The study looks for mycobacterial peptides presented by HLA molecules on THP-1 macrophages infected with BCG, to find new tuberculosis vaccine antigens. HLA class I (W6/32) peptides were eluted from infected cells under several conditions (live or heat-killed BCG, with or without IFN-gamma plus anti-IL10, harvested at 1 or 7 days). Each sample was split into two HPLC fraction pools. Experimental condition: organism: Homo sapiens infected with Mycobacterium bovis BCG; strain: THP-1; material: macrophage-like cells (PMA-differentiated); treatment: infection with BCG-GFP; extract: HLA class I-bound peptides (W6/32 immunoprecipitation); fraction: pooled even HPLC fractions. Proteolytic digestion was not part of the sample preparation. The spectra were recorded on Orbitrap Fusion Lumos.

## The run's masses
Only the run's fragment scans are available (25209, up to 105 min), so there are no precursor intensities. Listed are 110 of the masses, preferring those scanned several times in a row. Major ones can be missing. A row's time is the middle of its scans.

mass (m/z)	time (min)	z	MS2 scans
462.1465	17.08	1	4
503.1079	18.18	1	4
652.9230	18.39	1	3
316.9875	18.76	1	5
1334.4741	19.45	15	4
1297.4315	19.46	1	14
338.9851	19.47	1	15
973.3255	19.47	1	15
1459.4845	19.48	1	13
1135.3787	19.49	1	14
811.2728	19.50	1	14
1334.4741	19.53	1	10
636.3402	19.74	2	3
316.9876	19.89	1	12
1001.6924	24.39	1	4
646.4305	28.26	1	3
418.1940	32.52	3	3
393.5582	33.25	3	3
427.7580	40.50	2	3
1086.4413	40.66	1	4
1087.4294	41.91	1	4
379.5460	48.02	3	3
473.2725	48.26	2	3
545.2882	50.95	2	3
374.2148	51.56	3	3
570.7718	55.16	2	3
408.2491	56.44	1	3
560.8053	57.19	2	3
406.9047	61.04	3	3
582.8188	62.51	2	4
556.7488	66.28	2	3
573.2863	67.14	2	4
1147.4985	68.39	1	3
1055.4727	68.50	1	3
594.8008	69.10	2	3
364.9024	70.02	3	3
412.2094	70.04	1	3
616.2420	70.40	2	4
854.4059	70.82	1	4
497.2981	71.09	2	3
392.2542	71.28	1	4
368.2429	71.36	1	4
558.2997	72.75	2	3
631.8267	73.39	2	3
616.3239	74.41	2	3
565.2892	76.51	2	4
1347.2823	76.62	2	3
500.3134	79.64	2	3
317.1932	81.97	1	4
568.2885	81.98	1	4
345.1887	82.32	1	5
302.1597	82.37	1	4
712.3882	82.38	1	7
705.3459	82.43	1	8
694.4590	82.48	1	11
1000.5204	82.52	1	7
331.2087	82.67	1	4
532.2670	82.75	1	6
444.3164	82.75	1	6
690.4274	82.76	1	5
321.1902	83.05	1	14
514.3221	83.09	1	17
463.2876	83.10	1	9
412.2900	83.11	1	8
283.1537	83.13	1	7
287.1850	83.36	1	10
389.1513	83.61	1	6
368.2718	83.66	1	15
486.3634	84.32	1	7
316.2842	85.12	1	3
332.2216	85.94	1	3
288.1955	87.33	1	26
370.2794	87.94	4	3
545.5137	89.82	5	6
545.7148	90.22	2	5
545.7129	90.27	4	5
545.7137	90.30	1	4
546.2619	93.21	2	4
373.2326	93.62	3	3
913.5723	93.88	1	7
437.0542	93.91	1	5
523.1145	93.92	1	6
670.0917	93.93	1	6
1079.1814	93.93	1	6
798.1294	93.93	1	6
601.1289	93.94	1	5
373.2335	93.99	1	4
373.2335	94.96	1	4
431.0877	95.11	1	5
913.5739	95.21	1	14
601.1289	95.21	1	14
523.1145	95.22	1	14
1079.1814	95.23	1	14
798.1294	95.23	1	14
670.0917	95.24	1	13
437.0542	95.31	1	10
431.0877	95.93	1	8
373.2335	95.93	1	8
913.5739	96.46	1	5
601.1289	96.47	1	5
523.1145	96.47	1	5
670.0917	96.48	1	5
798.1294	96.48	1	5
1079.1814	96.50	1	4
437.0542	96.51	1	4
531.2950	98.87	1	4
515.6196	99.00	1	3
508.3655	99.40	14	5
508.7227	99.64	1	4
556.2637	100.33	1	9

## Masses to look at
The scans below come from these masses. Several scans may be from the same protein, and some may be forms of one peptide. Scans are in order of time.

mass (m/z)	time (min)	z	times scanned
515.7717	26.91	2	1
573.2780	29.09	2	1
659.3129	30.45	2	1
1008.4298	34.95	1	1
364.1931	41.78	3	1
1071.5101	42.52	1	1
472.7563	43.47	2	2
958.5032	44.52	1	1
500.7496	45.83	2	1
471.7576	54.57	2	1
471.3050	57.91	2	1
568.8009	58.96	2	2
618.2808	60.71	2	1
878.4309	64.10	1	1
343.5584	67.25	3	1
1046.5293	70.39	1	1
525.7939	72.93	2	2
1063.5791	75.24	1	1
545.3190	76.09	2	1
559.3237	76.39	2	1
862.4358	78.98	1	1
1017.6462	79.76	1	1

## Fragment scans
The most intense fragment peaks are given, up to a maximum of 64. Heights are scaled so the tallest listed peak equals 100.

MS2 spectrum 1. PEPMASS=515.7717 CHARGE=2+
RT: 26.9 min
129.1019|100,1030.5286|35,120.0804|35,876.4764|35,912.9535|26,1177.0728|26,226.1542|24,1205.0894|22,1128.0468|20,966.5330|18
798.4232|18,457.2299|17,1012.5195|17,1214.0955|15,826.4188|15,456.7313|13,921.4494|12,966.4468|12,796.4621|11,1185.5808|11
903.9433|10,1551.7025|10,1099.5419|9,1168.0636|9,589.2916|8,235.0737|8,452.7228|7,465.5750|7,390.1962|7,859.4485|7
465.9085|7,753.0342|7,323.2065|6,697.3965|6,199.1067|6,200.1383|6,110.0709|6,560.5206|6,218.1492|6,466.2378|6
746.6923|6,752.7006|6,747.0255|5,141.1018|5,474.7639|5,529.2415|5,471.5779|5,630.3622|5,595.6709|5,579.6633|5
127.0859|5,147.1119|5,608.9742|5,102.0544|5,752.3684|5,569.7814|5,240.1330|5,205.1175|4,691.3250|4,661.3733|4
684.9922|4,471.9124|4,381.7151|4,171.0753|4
Peak assignments:
ion	m/z
H immonium	110.07
b2-CH4SO	171.08
y2	205.12
b2	235.07
b8 2+	457.23
y6	697.40
y7	796.46
a7	798.42
b7	826.42
precursor	1030.53
Peptide matches:
1. SM[Oxidation]VKNLHSV (70%)
Protein: Ran-binding protein 6 (RANBP6, O60518, Homo sapiens), if the peptide is right

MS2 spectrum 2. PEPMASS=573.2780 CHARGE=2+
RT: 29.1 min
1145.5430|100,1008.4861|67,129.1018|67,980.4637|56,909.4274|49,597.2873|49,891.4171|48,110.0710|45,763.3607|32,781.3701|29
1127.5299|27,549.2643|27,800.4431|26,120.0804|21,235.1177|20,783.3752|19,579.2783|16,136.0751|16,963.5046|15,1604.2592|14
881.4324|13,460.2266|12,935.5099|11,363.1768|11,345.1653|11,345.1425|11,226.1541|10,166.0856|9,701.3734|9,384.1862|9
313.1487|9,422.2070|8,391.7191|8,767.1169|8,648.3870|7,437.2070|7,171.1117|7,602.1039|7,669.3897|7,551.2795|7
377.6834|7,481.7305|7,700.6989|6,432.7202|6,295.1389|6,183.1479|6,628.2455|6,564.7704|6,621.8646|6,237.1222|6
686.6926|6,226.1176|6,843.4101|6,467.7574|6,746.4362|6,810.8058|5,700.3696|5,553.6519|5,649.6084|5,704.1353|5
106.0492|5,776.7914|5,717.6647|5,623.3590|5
Peak assignments:
ion	m/z
H immonium	110.07
F immonium	120.08
y1	166.09
PQ internal	226.12
b2	235.12
y2	237.12
PSQ-H2O internal	295.14
PSQ internal	313.15
b3-H2O	345.17
b3	363.18
PSQA internal	384.19
b4	460.23
b9-H2O 2+	481.73
y5	549.26
b5-H2O	579.28
b5	597.29
b7-H2O	763.36
b7	781.37
y7	783.38
a8	881.43
b8-H2O	891.42
b8	909.43
b9	980.46
y9	1008.49
precursor	1145.54
Peptide matches:
1. HPQPHPSQAF (99%)
Protein: Tyrosine-protein phosphatase non-receptor type 23 (PTPN23, Q9H3S7, Homo sapiens)

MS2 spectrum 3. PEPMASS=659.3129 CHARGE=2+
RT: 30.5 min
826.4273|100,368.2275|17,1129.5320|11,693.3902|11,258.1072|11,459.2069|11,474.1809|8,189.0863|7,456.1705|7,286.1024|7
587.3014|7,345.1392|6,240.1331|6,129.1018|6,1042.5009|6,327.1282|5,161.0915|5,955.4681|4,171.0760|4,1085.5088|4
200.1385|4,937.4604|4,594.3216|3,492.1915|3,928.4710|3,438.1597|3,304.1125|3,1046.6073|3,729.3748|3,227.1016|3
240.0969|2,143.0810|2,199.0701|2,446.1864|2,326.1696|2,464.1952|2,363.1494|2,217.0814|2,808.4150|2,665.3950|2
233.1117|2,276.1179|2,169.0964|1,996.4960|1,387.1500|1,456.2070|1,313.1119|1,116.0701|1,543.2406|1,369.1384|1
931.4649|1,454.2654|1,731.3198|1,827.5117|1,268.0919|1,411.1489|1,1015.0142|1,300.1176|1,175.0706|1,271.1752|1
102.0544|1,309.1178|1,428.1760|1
Peak assignments:
ion	m/z
E immonium	102.05
AA internal	143.08
a2	161.09
PA internal	169.10
b2-H2O	171.08
SS internal	175.07
b2	189.09
SE-H2O internal	199.07
AK internal	200.14
SE internal	217.08
EP internal	227.10
y2	233.11
PAA internal	240.13
b3-H2O	258.11
AAK internal	271.18
b3	276.12
SSE-H2O internal	286.10
SSE internal	304.11
PEV internal	326.17
b4-H2O	345.14
b4	363.15
PAAK internal	368.23
KPEV internal	454.27
y4	459.21
a5	464.20
b5-H2O	474.18
b5	492.19
y5	587.30
PAAKPE internal	594.32
y7	729.37
b8	731.32
y8-H2O	808.42
y8	826.43
y9-H2O	937.46
y9	955.47
y10	1042.50
b11	1085.51
y11	1129.53
Peptide matches:
1. STSSEPAAKPEVD (99%)
Protein: Large ribosomal subunit protein uL18m (MRPL18, Q9H0U6, Homo sapiens)

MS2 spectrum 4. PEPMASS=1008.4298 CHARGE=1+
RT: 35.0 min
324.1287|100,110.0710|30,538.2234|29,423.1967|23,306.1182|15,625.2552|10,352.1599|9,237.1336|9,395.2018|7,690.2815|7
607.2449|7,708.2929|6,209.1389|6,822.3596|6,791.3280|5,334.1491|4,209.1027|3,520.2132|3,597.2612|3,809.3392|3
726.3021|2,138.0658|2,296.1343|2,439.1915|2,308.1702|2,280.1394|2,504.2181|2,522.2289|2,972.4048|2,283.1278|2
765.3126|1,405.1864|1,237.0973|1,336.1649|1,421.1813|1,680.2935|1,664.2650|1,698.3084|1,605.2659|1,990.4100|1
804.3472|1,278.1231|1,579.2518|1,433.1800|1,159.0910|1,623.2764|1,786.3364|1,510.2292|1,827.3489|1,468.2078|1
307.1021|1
Peak assignments:
ion	m/z
H immonium	110.07
AH internal	209.10
HV-CO internal	209.14
HV internal	237.13
y2	283.13
a3	296.13
AHV internal	308.17
b3	324.13
HVD internal	352.16
a4	395.20
b4-H2O	405.19
b4	423.20
HVDS internal	439.19
a5	510.23
b5-H2O	520.21
b5	538.22
a6	597.26
b6-H2O	607.24
b6	625.26
a7	698.31
b7-H2O	708.29
b7	726.30
y7-H2O	804.35
b8-H2O	809.34
y7	822.36
b8	827.35
precursor-H2O	990.41
Peptide matches:
1. DAHVDSTTY (99%)
Protein: Nuclear factor NF-kappa-B p105 subunit (NFKB1, P19838, Homo sapiens)

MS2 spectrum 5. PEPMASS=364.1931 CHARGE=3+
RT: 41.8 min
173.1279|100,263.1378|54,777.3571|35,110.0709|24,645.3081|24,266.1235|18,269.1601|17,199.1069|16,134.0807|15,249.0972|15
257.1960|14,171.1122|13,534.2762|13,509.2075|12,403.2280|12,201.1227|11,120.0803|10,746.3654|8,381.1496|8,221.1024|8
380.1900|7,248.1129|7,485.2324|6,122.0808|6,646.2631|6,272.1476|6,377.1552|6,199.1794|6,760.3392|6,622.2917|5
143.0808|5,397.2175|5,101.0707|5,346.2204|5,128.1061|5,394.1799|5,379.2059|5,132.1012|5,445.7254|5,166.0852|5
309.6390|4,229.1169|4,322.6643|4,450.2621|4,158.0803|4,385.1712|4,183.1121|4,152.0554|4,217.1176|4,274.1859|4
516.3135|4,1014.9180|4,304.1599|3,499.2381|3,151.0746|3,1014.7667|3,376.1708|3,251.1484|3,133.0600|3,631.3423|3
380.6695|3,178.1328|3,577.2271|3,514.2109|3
Peak assignments:
ion	m/z
Q immonium	101.07
H immonium	110.07
y1	132.10
a2	173.13
b2-H2O	183.11
b2	201.12
LD internal	229.12
y2-H2O	251.15
QH internal	266.12
y2	269.16
y3-H2O	379.21
y3-NH3	380.19
y6-NH3 2+	380.67
DQH internal	381.15
QHQ internal	394.18
y3	397.22
y7 2+	445.73
DQHQ internal	509.21
y4	534.28
y5-NH3	645.31
y6-NH3	760.34
y6	777.36
Peptide matches:
1. SLLDQHQHL (99%)
Protein: Probable ATP-dependent RNA helicase DDX41 (DDX41, Q9UJV9, Homo sapiens)

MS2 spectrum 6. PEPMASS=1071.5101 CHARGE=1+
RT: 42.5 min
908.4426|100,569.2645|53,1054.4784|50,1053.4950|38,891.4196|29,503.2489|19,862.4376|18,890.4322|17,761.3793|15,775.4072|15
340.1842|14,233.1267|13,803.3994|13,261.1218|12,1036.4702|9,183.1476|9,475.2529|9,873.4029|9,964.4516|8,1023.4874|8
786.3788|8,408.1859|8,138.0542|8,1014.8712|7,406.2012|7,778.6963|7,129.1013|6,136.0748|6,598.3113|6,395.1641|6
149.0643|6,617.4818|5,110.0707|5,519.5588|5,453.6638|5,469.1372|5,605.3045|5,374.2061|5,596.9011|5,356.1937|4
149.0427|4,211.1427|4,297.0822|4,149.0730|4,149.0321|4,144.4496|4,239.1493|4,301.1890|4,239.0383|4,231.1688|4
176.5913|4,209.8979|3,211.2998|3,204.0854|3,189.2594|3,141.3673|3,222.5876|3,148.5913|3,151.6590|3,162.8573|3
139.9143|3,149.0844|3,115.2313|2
Peak assignments:
ion	m/z
Y immonium	136.07
PL-CO internal	183.15
PL internal	211.14
a2	233.13
b2	261.12
PLE internal	340.18
b3	374.21
a4	475.25
b4	503.25
y5	569.26
a7	775.41
b7-NH3	786.38
b7	803.40
a8	862.44
b8-NH3	873.40
b8	890.43
y8-NH3	891.42
y8	908.44
precursor-H2O	1053.50
precursor-NH3	1054.48
Peptide matches:
1. YPLEGSRSY (99%)
Protein: Suppressor of cytokine signaling 6 (SOCS6, O14544, Homo sapiens)

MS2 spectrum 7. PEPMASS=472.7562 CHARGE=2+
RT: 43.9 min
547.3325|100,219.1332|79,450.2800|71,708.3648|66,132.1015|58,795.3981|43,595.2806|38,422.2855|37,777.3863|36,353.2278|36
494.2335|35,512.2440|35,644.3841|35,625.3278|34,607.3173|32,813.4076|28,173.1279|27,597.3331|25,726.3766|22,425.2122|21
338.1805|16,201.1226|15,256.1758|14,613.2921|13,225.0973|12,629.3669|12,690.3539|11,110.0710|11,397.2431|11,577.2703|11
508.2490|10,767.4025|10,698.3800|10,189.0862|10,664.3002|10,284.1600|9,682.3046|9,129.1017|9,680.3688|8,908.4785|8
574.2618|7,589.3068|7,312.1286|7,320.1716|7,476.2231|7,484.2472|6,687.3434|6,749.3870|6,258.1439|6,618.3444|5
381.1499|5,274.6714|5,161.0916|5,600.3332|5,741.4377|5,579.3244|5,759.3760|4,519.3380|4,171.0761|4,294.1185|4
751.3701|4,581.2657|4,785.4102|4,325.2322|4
Peak assignments:
ion	m/z
H immonium	110.07
y1	132.10
TS-CO internal	161.09
TS-H2O internal	171.08
a2	173.13
TS internal	189.09
b2	201.12
y2	219.13
SH internal	225.10
SHS-H2O internal	294.12
SHS internal	312.13
b3-H2O	320.17
b3	338.18
b4	425.21
a5	484.25
b5-H2O	494.23
b5	512.24
a6	597.33
b6-H2O	607.32
b6	625.33
a7	698.38
b7-H2O	708.36
b7	726.38
a8	785.41
b8-H2O	795.40
b8	813.41
Peptide matches:
1. ISHSSLTSL (99%)
Protein: KICSTOR complex protein SZT2 (SZT2, Q5T011, Homo sapiens)

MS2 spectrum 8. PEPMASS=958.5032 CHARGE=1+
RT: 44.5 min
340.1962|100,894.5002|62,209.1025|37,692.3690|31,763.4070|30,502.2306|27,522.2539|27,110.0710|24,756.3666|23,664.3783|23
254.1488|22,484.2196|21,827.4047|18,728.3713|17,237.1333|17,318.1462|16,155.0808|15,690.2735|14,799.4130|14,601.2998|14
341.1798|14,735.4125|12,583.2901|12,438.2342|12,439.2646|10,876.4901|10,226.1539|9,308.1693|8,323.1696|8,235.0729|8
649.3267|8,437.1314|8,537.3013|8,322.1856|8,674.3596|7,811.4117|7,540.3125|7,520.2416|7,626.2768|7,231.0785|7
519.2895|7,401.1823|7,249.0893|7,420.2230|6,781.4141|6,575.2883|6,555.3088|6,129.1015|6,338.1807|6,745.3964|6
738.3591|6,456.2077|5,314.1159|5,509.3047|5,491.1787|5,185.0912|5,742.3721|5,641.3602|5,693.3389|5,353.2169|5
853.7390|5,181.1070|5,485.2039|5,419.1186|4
Peak assignments:
ion	m/z
H immonium	110.07
b3-CH4SO	254.15
VHA internal	308.17
b3	318.15
y3-H2O	322.19
TVH internal	338.18
y3	340.20
b4-H2O	401.18
y4	439.26
b5-H2O	502.23
b5	520.24
y5	540.31
b6-CH4SO	555.31
b6-H2O	601.30
y6	641.36
b7-CH4SO	692.37
a7	728.37
b7-H2O	738.36
b7	756.37
b8-CH4SO	763.41
a8	799.41
b8	827.40
precursor-CH4SO	894.50
Peptide matches:
1. GLM[Oxidation]TTVHAI (99%)
Protein: Glyceraldehyde-3-phosphate dehydrogenase (GAPDH, P04406, Homo sapiens)

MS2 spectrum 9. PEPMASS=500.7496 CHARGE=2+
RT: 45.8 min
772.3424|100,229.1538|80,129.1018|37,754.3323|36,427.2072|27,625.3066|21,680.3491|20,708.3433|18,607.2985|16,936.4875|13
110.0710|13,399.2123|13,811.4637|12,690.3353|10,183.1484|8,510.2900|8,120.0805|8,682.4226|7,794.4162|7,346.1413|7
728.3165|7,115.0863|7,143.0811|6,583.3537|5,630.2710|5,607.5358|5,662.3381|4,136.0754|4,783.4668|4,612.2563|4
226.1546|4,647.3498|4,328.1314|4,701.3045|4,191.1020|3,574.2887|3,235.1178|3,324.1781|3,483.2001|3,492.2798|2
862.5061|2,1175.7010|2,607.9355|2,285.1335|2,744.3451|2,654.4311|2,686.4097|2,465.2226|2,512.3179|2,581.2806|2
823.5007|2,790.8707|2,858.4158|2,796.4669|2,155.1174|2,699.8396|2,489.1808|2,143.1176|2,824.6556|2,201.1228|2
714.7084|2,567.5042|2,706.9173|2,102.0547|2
Peak assignments:
ion	m/z
H immonium	110.07
a2	115.09
F immonium	120.08
b2	143.08
y2	229.15
HP internal	235.12
FH internal	285.13
PTM[Oxidation]-H2O internal	328.13
PTM[Oxidation] internal	346.14
a4	399.21
b4	427.21
HPTM[Oxidation] internal	483.20
y5-CH4SO	510.29
y5	574.29
b6-H2O	607.30
b6	625.31
y6-CH4SO	647.35
b7-CH4SO	708.34
a7	744.35
b7-H2O	754.33
b7	772.34
y7-CH4SO	794.42
y7	858.42
Peptide matches:
1. AAFHPTM[Oxidation]PL (99%)
Protein: Coatomer subunit alpha (COPA, P53621, Homo sapiens)

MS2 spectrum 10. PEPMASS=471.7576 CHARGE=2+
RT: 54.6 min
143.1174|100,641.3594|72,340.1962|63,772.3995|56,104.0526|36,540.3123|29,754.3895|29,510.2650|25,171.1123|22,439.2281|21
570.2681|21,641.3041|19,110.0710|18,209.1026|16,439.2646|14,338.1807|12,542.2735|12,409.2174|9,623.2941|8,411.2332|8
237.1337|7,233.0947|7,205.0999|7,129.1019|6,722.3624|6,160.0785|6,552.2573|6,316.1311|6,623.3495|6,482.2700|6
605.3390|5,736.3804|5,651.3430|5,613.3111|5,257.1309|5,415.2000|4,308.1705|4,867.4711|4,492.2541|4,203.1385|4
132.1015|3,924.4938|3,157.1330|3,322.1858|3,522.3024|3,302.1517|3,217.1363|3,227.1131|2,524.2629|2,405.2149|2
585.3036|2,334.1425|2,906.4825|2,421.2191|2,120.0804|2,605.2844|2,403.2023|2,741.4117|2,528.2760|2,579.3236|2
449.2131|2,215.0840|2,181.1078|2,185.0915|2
Against scan 8, this peptide measures about 16.00 Da lighter. Shared peaks include that scan's y3, y4, y5 and y6. Moved by the same mass: scan 8's b3 to 302.15.
Peak assignments:
ion	m/z
M immonium	104.05
H immonium	110.07
y1	132.10
a2	143.12
b2	171.11
HA-CO internal	181.11
y2	203.14
MT-CO internal	205.10
HA internal	209.10
MT-H2O internal	215.08
MT internal	233.09
VH internal	237.13
b3	302.15
VHA internal	308.17
MTT-H2O internal	316.13
y3-H2O	322.19
MTT internal	334.14
TVH internal	338.18
y3	340.20
b4	403.20
TVHA internal	409.22
TTVH internal	439.23
y4	439.26
y5-H2O	522.30
y5	540.31
b6-H2O	585.30
y6-H2O	623.35
y6	641.36
b7-H2O	722.36
y7-H2O	754.39
y7	772.40
y8-H2O	867.47
Peptide matches:
1. GLMTTVHAI (99%)
Protein: Glyceraldehyde-3-phosphate dehydrogenase (GAPDH, P04406, Homo sapiens)

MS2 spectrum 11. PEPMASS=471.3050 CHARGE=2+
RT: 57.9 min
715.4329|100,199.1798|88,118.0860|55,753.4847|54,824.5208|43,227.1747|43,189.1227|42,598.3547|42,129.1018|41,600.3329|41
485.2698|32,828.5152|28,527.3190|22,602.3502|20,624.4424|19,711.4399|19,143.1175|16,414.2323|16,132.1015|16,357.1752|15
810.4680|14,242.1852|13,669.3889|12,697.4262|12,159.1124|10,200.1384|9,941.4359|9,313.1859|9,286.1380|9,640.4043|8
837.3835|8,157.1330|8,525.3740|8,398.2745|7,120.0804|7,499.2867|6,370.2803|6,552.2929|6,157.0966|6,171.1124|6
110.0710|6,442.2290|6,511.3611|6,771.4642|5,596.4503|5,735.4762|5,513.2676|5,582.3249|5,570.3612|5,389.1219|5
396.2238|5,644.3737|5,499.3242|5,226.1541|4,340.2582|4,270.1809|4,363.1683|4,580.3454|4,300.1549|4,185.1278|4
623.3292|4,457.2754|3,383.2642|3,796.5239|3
Peak assignments:
ion	m/z
y1	118.09
GV-CO internal	129.10
GV internal	157.10
y2-H2O	171.11
y2	189.12
a2	199.18
b2	227.17
LK internal	242.19
GVE internal	286.14
y3-H2O	300.15
b3	340.26
GVEA internal	357.18
LKGV internal	398.27
KGVE internal	414.23
b5	525.37
a6	596.45
y6	602.35
b6	624.44
y7-H2O	697.43
y7	715.43
b7-H2O	735.48
b7	753.48
a8	796.52
b8	824.52
y8	828.52
Peptide matches:
1. LLLKGVEAV (99%)
Protein: Probable ATP-dependent RNA helicase DDX41 (DDX41, Q9UJV9, Homo sapiens)

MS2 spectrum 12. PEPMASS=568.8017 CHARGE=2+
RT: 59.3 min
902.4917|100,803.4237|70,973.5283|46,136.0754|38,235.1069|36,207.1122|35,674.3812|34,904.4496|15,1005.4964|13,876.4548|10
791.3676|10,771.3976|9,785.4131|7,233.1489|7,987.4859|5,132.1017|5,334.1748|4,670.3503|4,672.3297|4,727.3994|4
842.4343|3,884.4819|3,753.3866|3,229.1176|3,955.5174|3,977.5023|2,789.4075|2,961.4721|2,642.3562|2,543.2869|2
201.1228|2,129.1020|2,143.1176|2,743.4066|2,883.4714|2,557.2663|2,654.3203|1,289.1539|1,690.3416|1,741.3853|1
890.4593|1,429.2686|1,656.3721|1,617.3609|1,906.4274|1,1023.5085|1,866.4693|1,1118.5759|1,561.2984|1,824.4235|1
Peak assignments:
ion	m/z
y1	132.10
Y immonium	136.08
VE-CO internal	201.12
a2	207.11
VE internal	229.12
y2	233.15
b2	235.11
b3	334.17
y5	617.36
y6-H2O	656.37
y6	674.38
y7-H2O	785.41
b7	791.37
y7	803.42
a8	876.45
y8-H2O	884.48
y8	902.49
b8	904.45
y9-H2O	955.52
y9	973.53
a9	977.50
b9-H2O	987.49
b9	1005.50
Peptide matches:
1. YAVEGRDLTL (99%)
Protein: Translocon-associated protein subunit beta (SSR2, P43308, Homo sapiens)

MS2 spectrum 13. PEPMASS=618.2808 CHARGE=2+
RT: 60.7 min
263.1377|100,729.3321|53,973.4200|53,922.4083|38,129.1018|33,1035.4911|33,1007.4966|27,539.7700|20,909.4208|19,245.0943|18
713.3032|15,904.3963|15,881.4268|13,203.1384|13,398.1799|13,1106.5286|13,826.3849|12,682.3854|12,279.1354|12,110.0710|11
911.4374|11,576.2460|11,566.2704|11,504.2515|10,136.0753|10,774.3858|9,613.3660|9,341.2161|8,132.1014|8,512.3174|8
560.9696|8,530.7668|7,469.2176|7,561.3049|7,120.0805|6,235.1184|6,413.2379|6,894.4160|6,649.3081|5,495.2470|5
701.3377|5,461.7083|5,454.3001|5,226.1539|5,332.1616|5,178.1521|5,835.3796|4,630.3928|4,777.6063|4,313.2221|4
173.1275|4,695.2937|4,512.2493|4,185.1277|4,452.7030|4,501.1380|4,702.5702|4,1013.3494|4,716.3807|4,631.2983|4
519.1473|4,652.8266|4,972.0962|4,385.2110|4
Peak assignments: no ion series assigned
Peptide matches: none found

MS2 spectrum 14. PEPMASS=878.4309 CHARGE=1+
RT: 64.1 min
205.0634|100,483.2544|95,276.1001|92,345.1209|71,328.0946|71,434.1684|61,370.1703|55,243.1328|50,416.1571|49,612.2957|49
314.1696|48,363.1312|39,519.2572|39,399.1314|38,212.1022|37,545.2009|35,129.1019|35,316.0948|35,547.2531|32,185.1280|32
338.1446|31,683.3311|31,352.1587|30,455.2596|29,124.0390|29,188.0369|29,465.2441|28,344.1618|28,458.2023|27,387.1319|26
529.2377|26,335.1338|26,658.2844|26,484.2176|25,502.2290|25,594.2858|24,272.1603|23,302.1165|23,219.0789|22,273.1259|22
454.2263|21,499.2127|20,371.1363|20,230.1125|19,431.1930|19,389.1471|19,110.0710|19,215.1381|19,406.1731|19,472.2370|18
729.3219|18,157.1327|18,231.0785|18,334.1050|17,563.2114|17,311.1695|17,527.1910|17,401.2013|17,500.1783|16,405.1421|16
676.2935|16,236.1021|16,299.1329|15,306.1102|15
Peak assignments:
ion	m/z
y2-H2O	185.13
b2	205.06
b3-CH4SO	212.10
ASA internal	230.11
SAL internal	272.16
b3	276.10
b4-CH4SO	299.13
M[Oxidation]AS internal	306.11
y3-H2O	314.17
b4-H2O	345.12
b4	363.13
b5-CH4SO	370.17
SALE internal	401.20
a5	406.17
b5-H2O	416.16
b5	434.17
b6-CH4SO	483.25
a6	519.26
b6-H2O	529.24
b6	547.25
b7-CH4SO	612.30
b7-H2O	658.28
b7	676.29
b8-CH4SO	683.33
b8-H2O	729.32
Peptide matches:
1. GM[Oxidation]ASALEAL (99%)
Protein: Vasodilator-stimulated phosphoprotein (VASP, P50552, Homo sapiens)

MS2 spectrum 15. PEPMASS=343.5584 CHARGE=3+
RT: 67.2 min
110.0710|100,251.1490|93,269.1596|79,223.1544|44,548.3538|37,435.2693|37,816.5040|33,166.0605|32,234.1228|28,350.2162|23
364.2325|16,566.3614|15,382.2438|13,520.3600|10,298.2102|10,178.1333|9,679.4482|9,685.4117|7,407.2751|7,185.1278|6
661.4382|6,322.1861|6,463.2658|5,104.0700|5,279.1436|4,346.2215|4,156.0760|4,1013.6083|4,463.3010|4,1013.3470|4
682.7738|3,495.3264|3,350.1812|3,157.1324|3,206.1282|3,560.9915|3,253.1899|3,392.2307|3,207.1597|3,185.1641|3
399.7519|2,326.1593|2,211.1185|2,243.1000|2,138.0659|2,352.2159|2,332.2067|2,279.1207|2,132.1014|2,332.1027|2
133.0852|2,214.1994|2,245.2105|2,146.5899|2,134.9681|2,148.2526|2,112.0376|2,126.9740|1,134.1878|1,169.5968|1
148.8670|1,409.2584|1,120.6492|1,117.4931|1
Peak assignments:
ion	m/z
H immonium	110.07
y1	132.10
a2	185.16
y2-H2O	251.15
y2	269.16
LAI internal	298.21
HLA internal	322.19
b3-H2O	332.21
b3	350.22
y3-H2O	364.23
y3	382.24
LHLA internal	435.27
b4	463.30
y4	495.33
y5	566.36
y6	679.45
y7	816.50
Peptide matches:
1. VLHLAIIHL (99%)
Protein: Nuclear factor NF-kappa-B p105 subunit (NFKB1, P19838, Homo sapiens)

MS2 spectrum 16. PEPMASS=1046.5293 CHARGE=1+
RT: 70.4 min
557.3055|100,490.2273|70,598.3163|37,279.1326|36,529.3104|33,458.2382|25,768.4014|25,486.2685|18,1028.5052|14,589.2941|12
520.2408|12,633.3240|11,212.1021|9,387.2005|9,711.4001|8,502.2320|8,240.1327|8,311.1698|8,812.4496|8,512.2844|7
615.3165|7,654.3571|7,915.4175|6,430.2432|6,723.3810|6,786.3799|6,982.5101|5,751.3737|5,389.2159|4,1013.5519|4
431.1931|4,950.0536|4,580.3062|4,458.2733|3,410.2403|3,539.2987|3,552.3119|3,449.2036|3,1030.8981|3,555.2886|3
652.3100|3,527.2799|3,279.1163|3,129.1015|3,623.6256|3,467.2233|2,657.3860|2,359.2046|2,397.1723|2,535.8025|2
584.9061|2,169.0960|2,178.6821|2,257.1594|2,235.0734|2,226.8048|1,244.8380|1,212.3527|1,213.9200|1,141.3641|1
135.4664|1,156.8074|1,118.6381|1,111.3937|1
Peak assignments:
ion	m/z
b2	169.10
PN internal	212.10
b3	240.13
y2	279.13
b4	311.17
PAAF internal	387.20
AAFV internal	389.22
a5	430.24
b5	458.24
PAAFV internal	486.27
y4	490.23
a6	529.31
b6-H2O	539.30
b6	557.31
y5	589.29
b7	654.36
b8-NH3	751.37
b8	768.40
precursor-H2O	1028.51
Peptide matches:
1. APAAFVPNPY (99%)
Protein: Pumilio homolog 2 (PUM2, Q8TB72, Homo sapiens) (or a close relative)

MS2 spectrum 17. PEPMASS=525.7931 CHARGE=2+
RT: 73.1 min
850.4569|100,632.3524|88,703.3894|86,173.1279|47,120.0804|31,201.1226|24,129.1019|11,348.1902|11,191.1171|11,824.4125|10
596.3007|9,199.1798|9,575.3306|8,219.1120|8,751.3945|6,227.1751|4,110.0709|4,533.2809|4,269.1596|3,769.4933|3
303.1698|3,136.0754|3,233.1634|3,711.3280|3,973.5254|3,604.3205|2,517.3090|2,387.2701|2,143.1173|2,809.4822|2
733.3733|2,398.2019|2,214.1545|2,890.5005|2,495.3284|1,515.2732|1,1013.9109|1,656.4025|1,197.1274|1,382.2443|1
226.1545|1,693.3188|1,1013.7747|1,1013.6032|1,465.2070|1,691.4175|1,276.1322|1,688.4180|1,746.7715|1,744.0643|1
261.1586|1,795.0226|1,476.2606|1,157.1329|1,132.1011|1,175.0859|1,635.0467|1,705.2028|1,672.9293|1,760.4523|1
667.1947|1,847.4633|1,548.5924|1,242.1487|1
Peak assignments:
ion	m/z
F immonium	120.08
a2	173.13
FA-CO internal	191.12
b2	201.12
FA internal	219.11
LF-CO internal	233.16
LF internal	261.16
FAG internal	276.13
b3	348.19
y3	387.27
y5	575.33
y6	632.35
y7	703.39
y8	850.46
Peptide matches:
1. SLFAGGMLRV (95%)
Protein: Transmembrane emp24 domain-containing protein 9 (TMED9, Q9BVK6, Homo sapiens)

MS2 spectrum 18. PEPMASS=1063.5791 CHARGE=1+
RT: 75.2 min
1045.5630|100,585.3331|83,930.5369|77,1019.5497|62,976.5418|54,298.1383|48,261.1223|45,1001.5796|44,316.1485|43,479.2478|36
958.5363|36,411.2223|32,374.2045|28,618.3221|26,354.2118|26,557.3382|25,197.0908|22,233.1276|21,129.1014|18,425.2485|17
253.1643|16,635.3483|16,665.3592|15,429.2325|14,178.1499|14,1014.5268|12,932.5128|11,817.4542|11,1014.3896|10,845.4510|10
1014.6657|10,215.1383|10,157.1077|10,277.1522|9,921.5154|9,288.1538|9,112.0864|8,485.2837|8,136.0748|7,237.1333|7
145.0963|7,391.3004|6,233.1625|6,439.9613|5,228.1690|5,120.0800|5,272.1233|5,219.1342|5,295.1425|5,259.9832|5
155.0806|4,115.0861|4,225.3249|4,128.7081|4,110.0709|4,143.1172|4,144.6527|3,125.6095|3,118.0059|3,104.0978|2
Peak assignments:
ion	m/z
R-NH3 immonium	112.09
Y immonium	136.07
y2	219.13
a3	288.15
b3	316.15
PYL internal	374.20
b4-H2O	411.22
b4	429.23
y4	479.25
a5	557.34
b5	585.33
y5-NH3	618.32
y5	635.35
b6-NH3	665.36
a7	817.45
b7	845.45
a8	930.54
b8	958.54
precursor-H2O	1045.56
Peptide matches:
1. [Acetyl]-TATLRPYLS (99%)
Protein: Actin-related protein 2/3 complex subunit 4 (ARPC4, P59998, Homo sapiens)

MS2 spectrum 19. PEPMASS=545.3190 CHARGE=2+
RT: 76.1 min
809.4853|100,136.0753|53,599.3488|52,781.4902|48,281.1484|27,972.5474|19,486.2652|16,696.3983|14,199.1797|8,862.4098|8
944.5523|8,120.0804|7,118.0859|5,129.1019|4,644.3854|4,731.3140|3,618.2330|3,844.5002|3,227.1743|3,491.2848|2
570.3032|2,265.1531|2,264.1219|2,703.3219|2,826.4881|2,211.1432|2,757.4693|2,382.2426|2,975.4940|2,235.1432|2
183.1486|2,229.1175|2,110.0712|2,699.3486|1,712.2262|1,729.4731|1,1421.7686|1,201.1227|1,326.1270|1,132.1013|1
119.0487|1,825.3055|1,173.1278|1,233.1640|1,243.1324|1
Peak assignments:
ion	m/z
y1	118.09
Y immonium	136.08
LP-CO internal	183.15
LD-CO internal	201.12
LP internal	211.14
LD internal	229.12
y2	281.15
b4	486.27
y4	491.28
b5	599.35
b6	696.40
a7	781.49
b7	809.49
a8	944.55
b8	972.55
Peptide matches:
1. RTLDLPIYV (90%)
Protein: Coatomer subunit alpha (COPA, P53621, Homo sapiens)

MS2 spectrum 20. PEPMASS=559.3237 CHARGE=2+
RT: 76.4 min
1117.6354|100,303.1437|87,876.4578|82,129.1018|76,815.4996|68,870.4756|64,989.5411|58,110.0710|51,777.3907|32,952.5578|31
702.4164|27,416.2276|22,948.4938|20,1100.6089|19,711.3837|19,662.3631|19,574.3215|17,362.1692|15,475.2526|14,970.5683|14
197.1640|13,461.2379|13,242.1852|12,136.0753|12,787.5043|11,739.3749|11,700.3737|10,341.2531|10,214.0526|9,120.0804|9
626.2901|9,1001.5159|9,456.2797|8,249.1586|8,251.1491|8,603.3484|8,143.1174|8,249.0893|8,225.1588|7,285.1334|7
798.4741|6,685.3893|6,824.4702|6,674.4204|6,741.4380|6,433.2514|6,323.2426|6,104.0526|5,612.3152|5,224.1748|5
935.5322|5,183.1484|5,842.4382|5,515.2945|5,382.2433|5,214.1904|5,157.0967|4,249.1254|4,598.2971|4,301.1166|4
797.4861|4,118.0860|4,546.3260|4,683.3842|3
Peak assignments:
ion	m/z
H immonium	110.07
F immonium	120.08
a2	214.19
b2-H2O	224.17
b2-NH3	225.16
b2	242.19
IH internal	251.15
y2-H2O	285.13
y2	303.14
b3-H2O	323.24
b3	341.25
VDF internal	362.17
y3	416.23
b4	456.28
VDFV internal	461.24
LVDF internal	475.25
y4	515.29
b5	603.35
y5	662.36
a6	674.42
b6-NH3	685.39
b6	702.42
y6	777.39
a7	787.50
b7-H2O	797.49
b7-NH3	798.47
b7	815.50
y7	876.46
b8-NH3	935.53
b8	952.56
y8	989.54
precursor	1117.64
Peptide matches:
1. KLVDFVIHF (99%)
Protein: Actin-related protein 2/3 complex subunit 4 (ARPC4, P59998, Homo sapiens)

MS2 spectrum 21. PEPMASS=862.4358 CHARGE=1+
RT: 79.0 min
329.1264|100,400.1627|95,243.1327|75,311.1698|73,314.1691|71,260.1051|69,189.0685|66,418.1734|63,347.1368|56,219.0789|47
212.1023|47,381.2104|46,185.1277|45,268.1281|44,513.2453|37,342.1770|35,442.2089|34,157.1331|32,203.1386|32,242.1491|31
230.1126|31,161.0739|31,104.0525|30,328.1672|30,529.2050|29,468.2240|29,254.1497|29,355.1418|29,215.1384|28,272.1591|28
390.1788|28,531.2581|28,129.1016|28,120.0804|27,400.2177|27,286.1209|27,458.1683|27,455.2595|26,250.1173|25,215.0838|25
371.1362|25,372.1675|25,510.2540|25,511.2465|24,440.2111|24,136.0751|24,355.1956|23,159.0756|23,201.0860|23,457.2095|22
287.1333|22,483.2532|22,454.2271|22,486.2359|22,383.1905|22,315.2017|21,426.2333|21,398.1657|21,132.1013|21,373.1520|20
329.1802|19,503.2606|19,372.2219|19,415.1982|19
Against scan 14, the neutral mass is about 16.00 Da lighter. Moved by the same mass: scan 14's b2 to 189.07, b3 to 260.11, b4 to 347.14, b5 to 418.17, b6 to 531.26.
Peak assignments:
ion	m/z
M immonium	104.05
y1	132.10
a2	161.07
y2-H2O	185.13
b2	189.07
y2	203.14
ASA-H2O internal	212.10
ASA internal	230.11
SAL-H2O internal	254.15
b3	260.11
SAL internal	272.16
y3-H2O	314.17
b4-H2O	329.13
b4	347.14
a5	390.18
b5-H2O	400.16
b5	418.17
a6	503.26
b6-H2O	513.25
b6	531.26
Peptide matches:
1. GMASALEAL (95%)
Protein: Vasodilator-stimulated phosphoprotein (VASP, P50552, Homo sapiens)

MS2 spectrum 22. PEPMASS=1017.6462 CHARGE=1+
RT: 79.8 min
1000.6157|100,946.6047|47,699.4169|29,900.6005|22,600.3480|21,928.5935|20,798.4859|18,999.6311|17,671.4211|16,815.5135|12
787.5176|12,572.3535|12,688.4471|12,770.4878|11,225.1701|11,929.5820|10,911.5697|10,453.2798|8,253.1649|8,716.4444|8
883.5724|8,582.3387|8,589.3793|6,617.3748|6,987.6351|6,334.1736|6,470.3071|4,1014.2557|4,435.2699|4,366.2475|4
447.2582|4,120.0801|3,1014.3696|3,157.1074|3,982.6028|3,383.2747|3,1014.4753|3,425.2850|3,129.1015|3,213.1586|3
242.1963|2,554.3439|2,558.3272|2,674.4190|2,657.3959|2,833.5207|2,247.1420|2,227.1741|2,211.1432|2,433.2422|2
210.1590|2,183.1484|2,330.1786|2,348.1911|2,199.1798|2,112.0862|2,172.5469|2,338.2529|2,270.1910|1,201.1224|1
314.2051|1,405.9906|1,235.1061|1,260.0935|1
Peak assignments:
ion	m/z
R-NH3 immonium	112.09
F immonium	120.08
LL-CO internal	199.18
LS internal	201.12
VL internal	213.16
LL internal	227.17
SF internal	235.11
a2	242.20
FV internal	247.14
b2	270.19
LLS internal	314.21
LSF-H2O internal	330.18
SFV internal	334.17
LSF internal	348.19
b3	383.27
SFVV internal	433.24
LSFV internal	447.26
b4-NH3	453.28
b4	470.31
a5	589.38
b5-NH3	600.35
b5	617.37
a6	688.45
b6-NH3	699.42
b6	716.44
a7	787.52
b7-NH3	798.49
b7	815.51
a8	900.60
b8-NH3	911.57
b8	928.59
precursor-H2O	999.63
precursor-NH3	1000.62
Peptide matches:
1. RLLSFVVLA (99%)
Protein: Translocon-associated protein subunit beta (SSR2, P43308, Homo sapiens)

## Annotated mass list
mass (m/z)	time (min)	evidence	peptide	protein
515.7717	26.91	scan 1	SM[Oxidation]VKNLHSV (uncertain)	RANBP6, if the peptide is right
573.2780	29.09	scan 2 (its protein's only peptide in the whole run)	HPQPHPSQAF	PTPN23 (rests on one peptide)
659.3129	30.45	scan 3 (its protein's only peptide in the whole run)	STSSEPAAKPEVD	MRPL18 (rests on one peptide)
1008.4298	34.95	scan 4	DAHVDSTTY	NFKB1
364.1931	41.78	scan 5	SLLDQHQHL	DDX41
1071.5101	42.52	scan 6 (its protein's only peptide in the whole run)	YPLEGSRSY	SOCS6 (rests on one peptide)
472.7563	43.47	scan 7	ISHSSLTSL	SZT2
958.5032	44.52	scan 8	GLM[Oxidation]TTVHAI	GAPDH
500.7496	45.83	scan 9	AAFHPTM[Oxidation]PL	COPA
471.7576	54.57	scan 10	GLMTTVHAI	GAPDH
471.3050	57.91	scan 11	LLLKGVEAV	DDX41
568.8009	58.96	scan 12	YAVEGRDLTL	SSR2
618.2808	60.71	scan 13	unknown	-
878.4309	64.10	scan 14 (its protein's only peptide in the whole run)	GM[Oxidation]ASALEAL	VASP (rests on one peptide)
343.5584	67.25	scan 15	VLHLAIIHL	NFKB1
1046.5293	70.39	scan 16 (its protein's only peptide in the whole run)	APAAFVPNPY	PUM2 (or a close relative) (rests on one peptide)
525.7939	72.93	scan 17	SLFAGGMLRV	TMED9
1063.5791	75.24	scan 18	[Acetyl]-TATLRPYLS	ARPC4
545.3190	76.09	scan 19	RTLDLPIYV	COPA
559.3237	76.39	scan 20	KLVDFVIHF	ARPC4
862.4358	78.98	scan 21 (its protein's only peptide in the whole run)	GMASALEAL	VASP (rests on one peptide)
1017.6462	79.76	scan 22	RLLSFVVLA	SSR2

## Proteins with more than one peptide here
- Scans 4 and 15: 2 peptides of Nuclear factor NF-kappa-B p105 subunit (NFKB1, P19838, Homo sapiens). These scans cover residues 546-554 and 709-717 of its 968 residues.
- Scans 5 and 11: 2 peptides of Probable ATP-dependent RNA helicase DDX41 (DDX41, Q9UJV9, Homo sapiens). These scans cover residues 86-94 and 452-460 of its 622 residues.
- Scans 9 and 19: 2 peptides of Coatomer subunit alpha (COPA, P53621, Homo sapiens). These scans cover residues 211-219 and 562-570 of its 1224 residues.
- Scans 12 and 22: 2 peptides of Translocon-associated protein subunit beta (SSR2, P43308, Homo sapiens). These scans cover residues 2-10 and 33-42 of its 183 residues.
- Scans 18 and 20: 2 peptides of Actin-related protein 2/3 complex subunit 4 (ARPC4, P59998, Homo sapiens). These scans cover residues 2-10 and 130-138 of its 168 residues.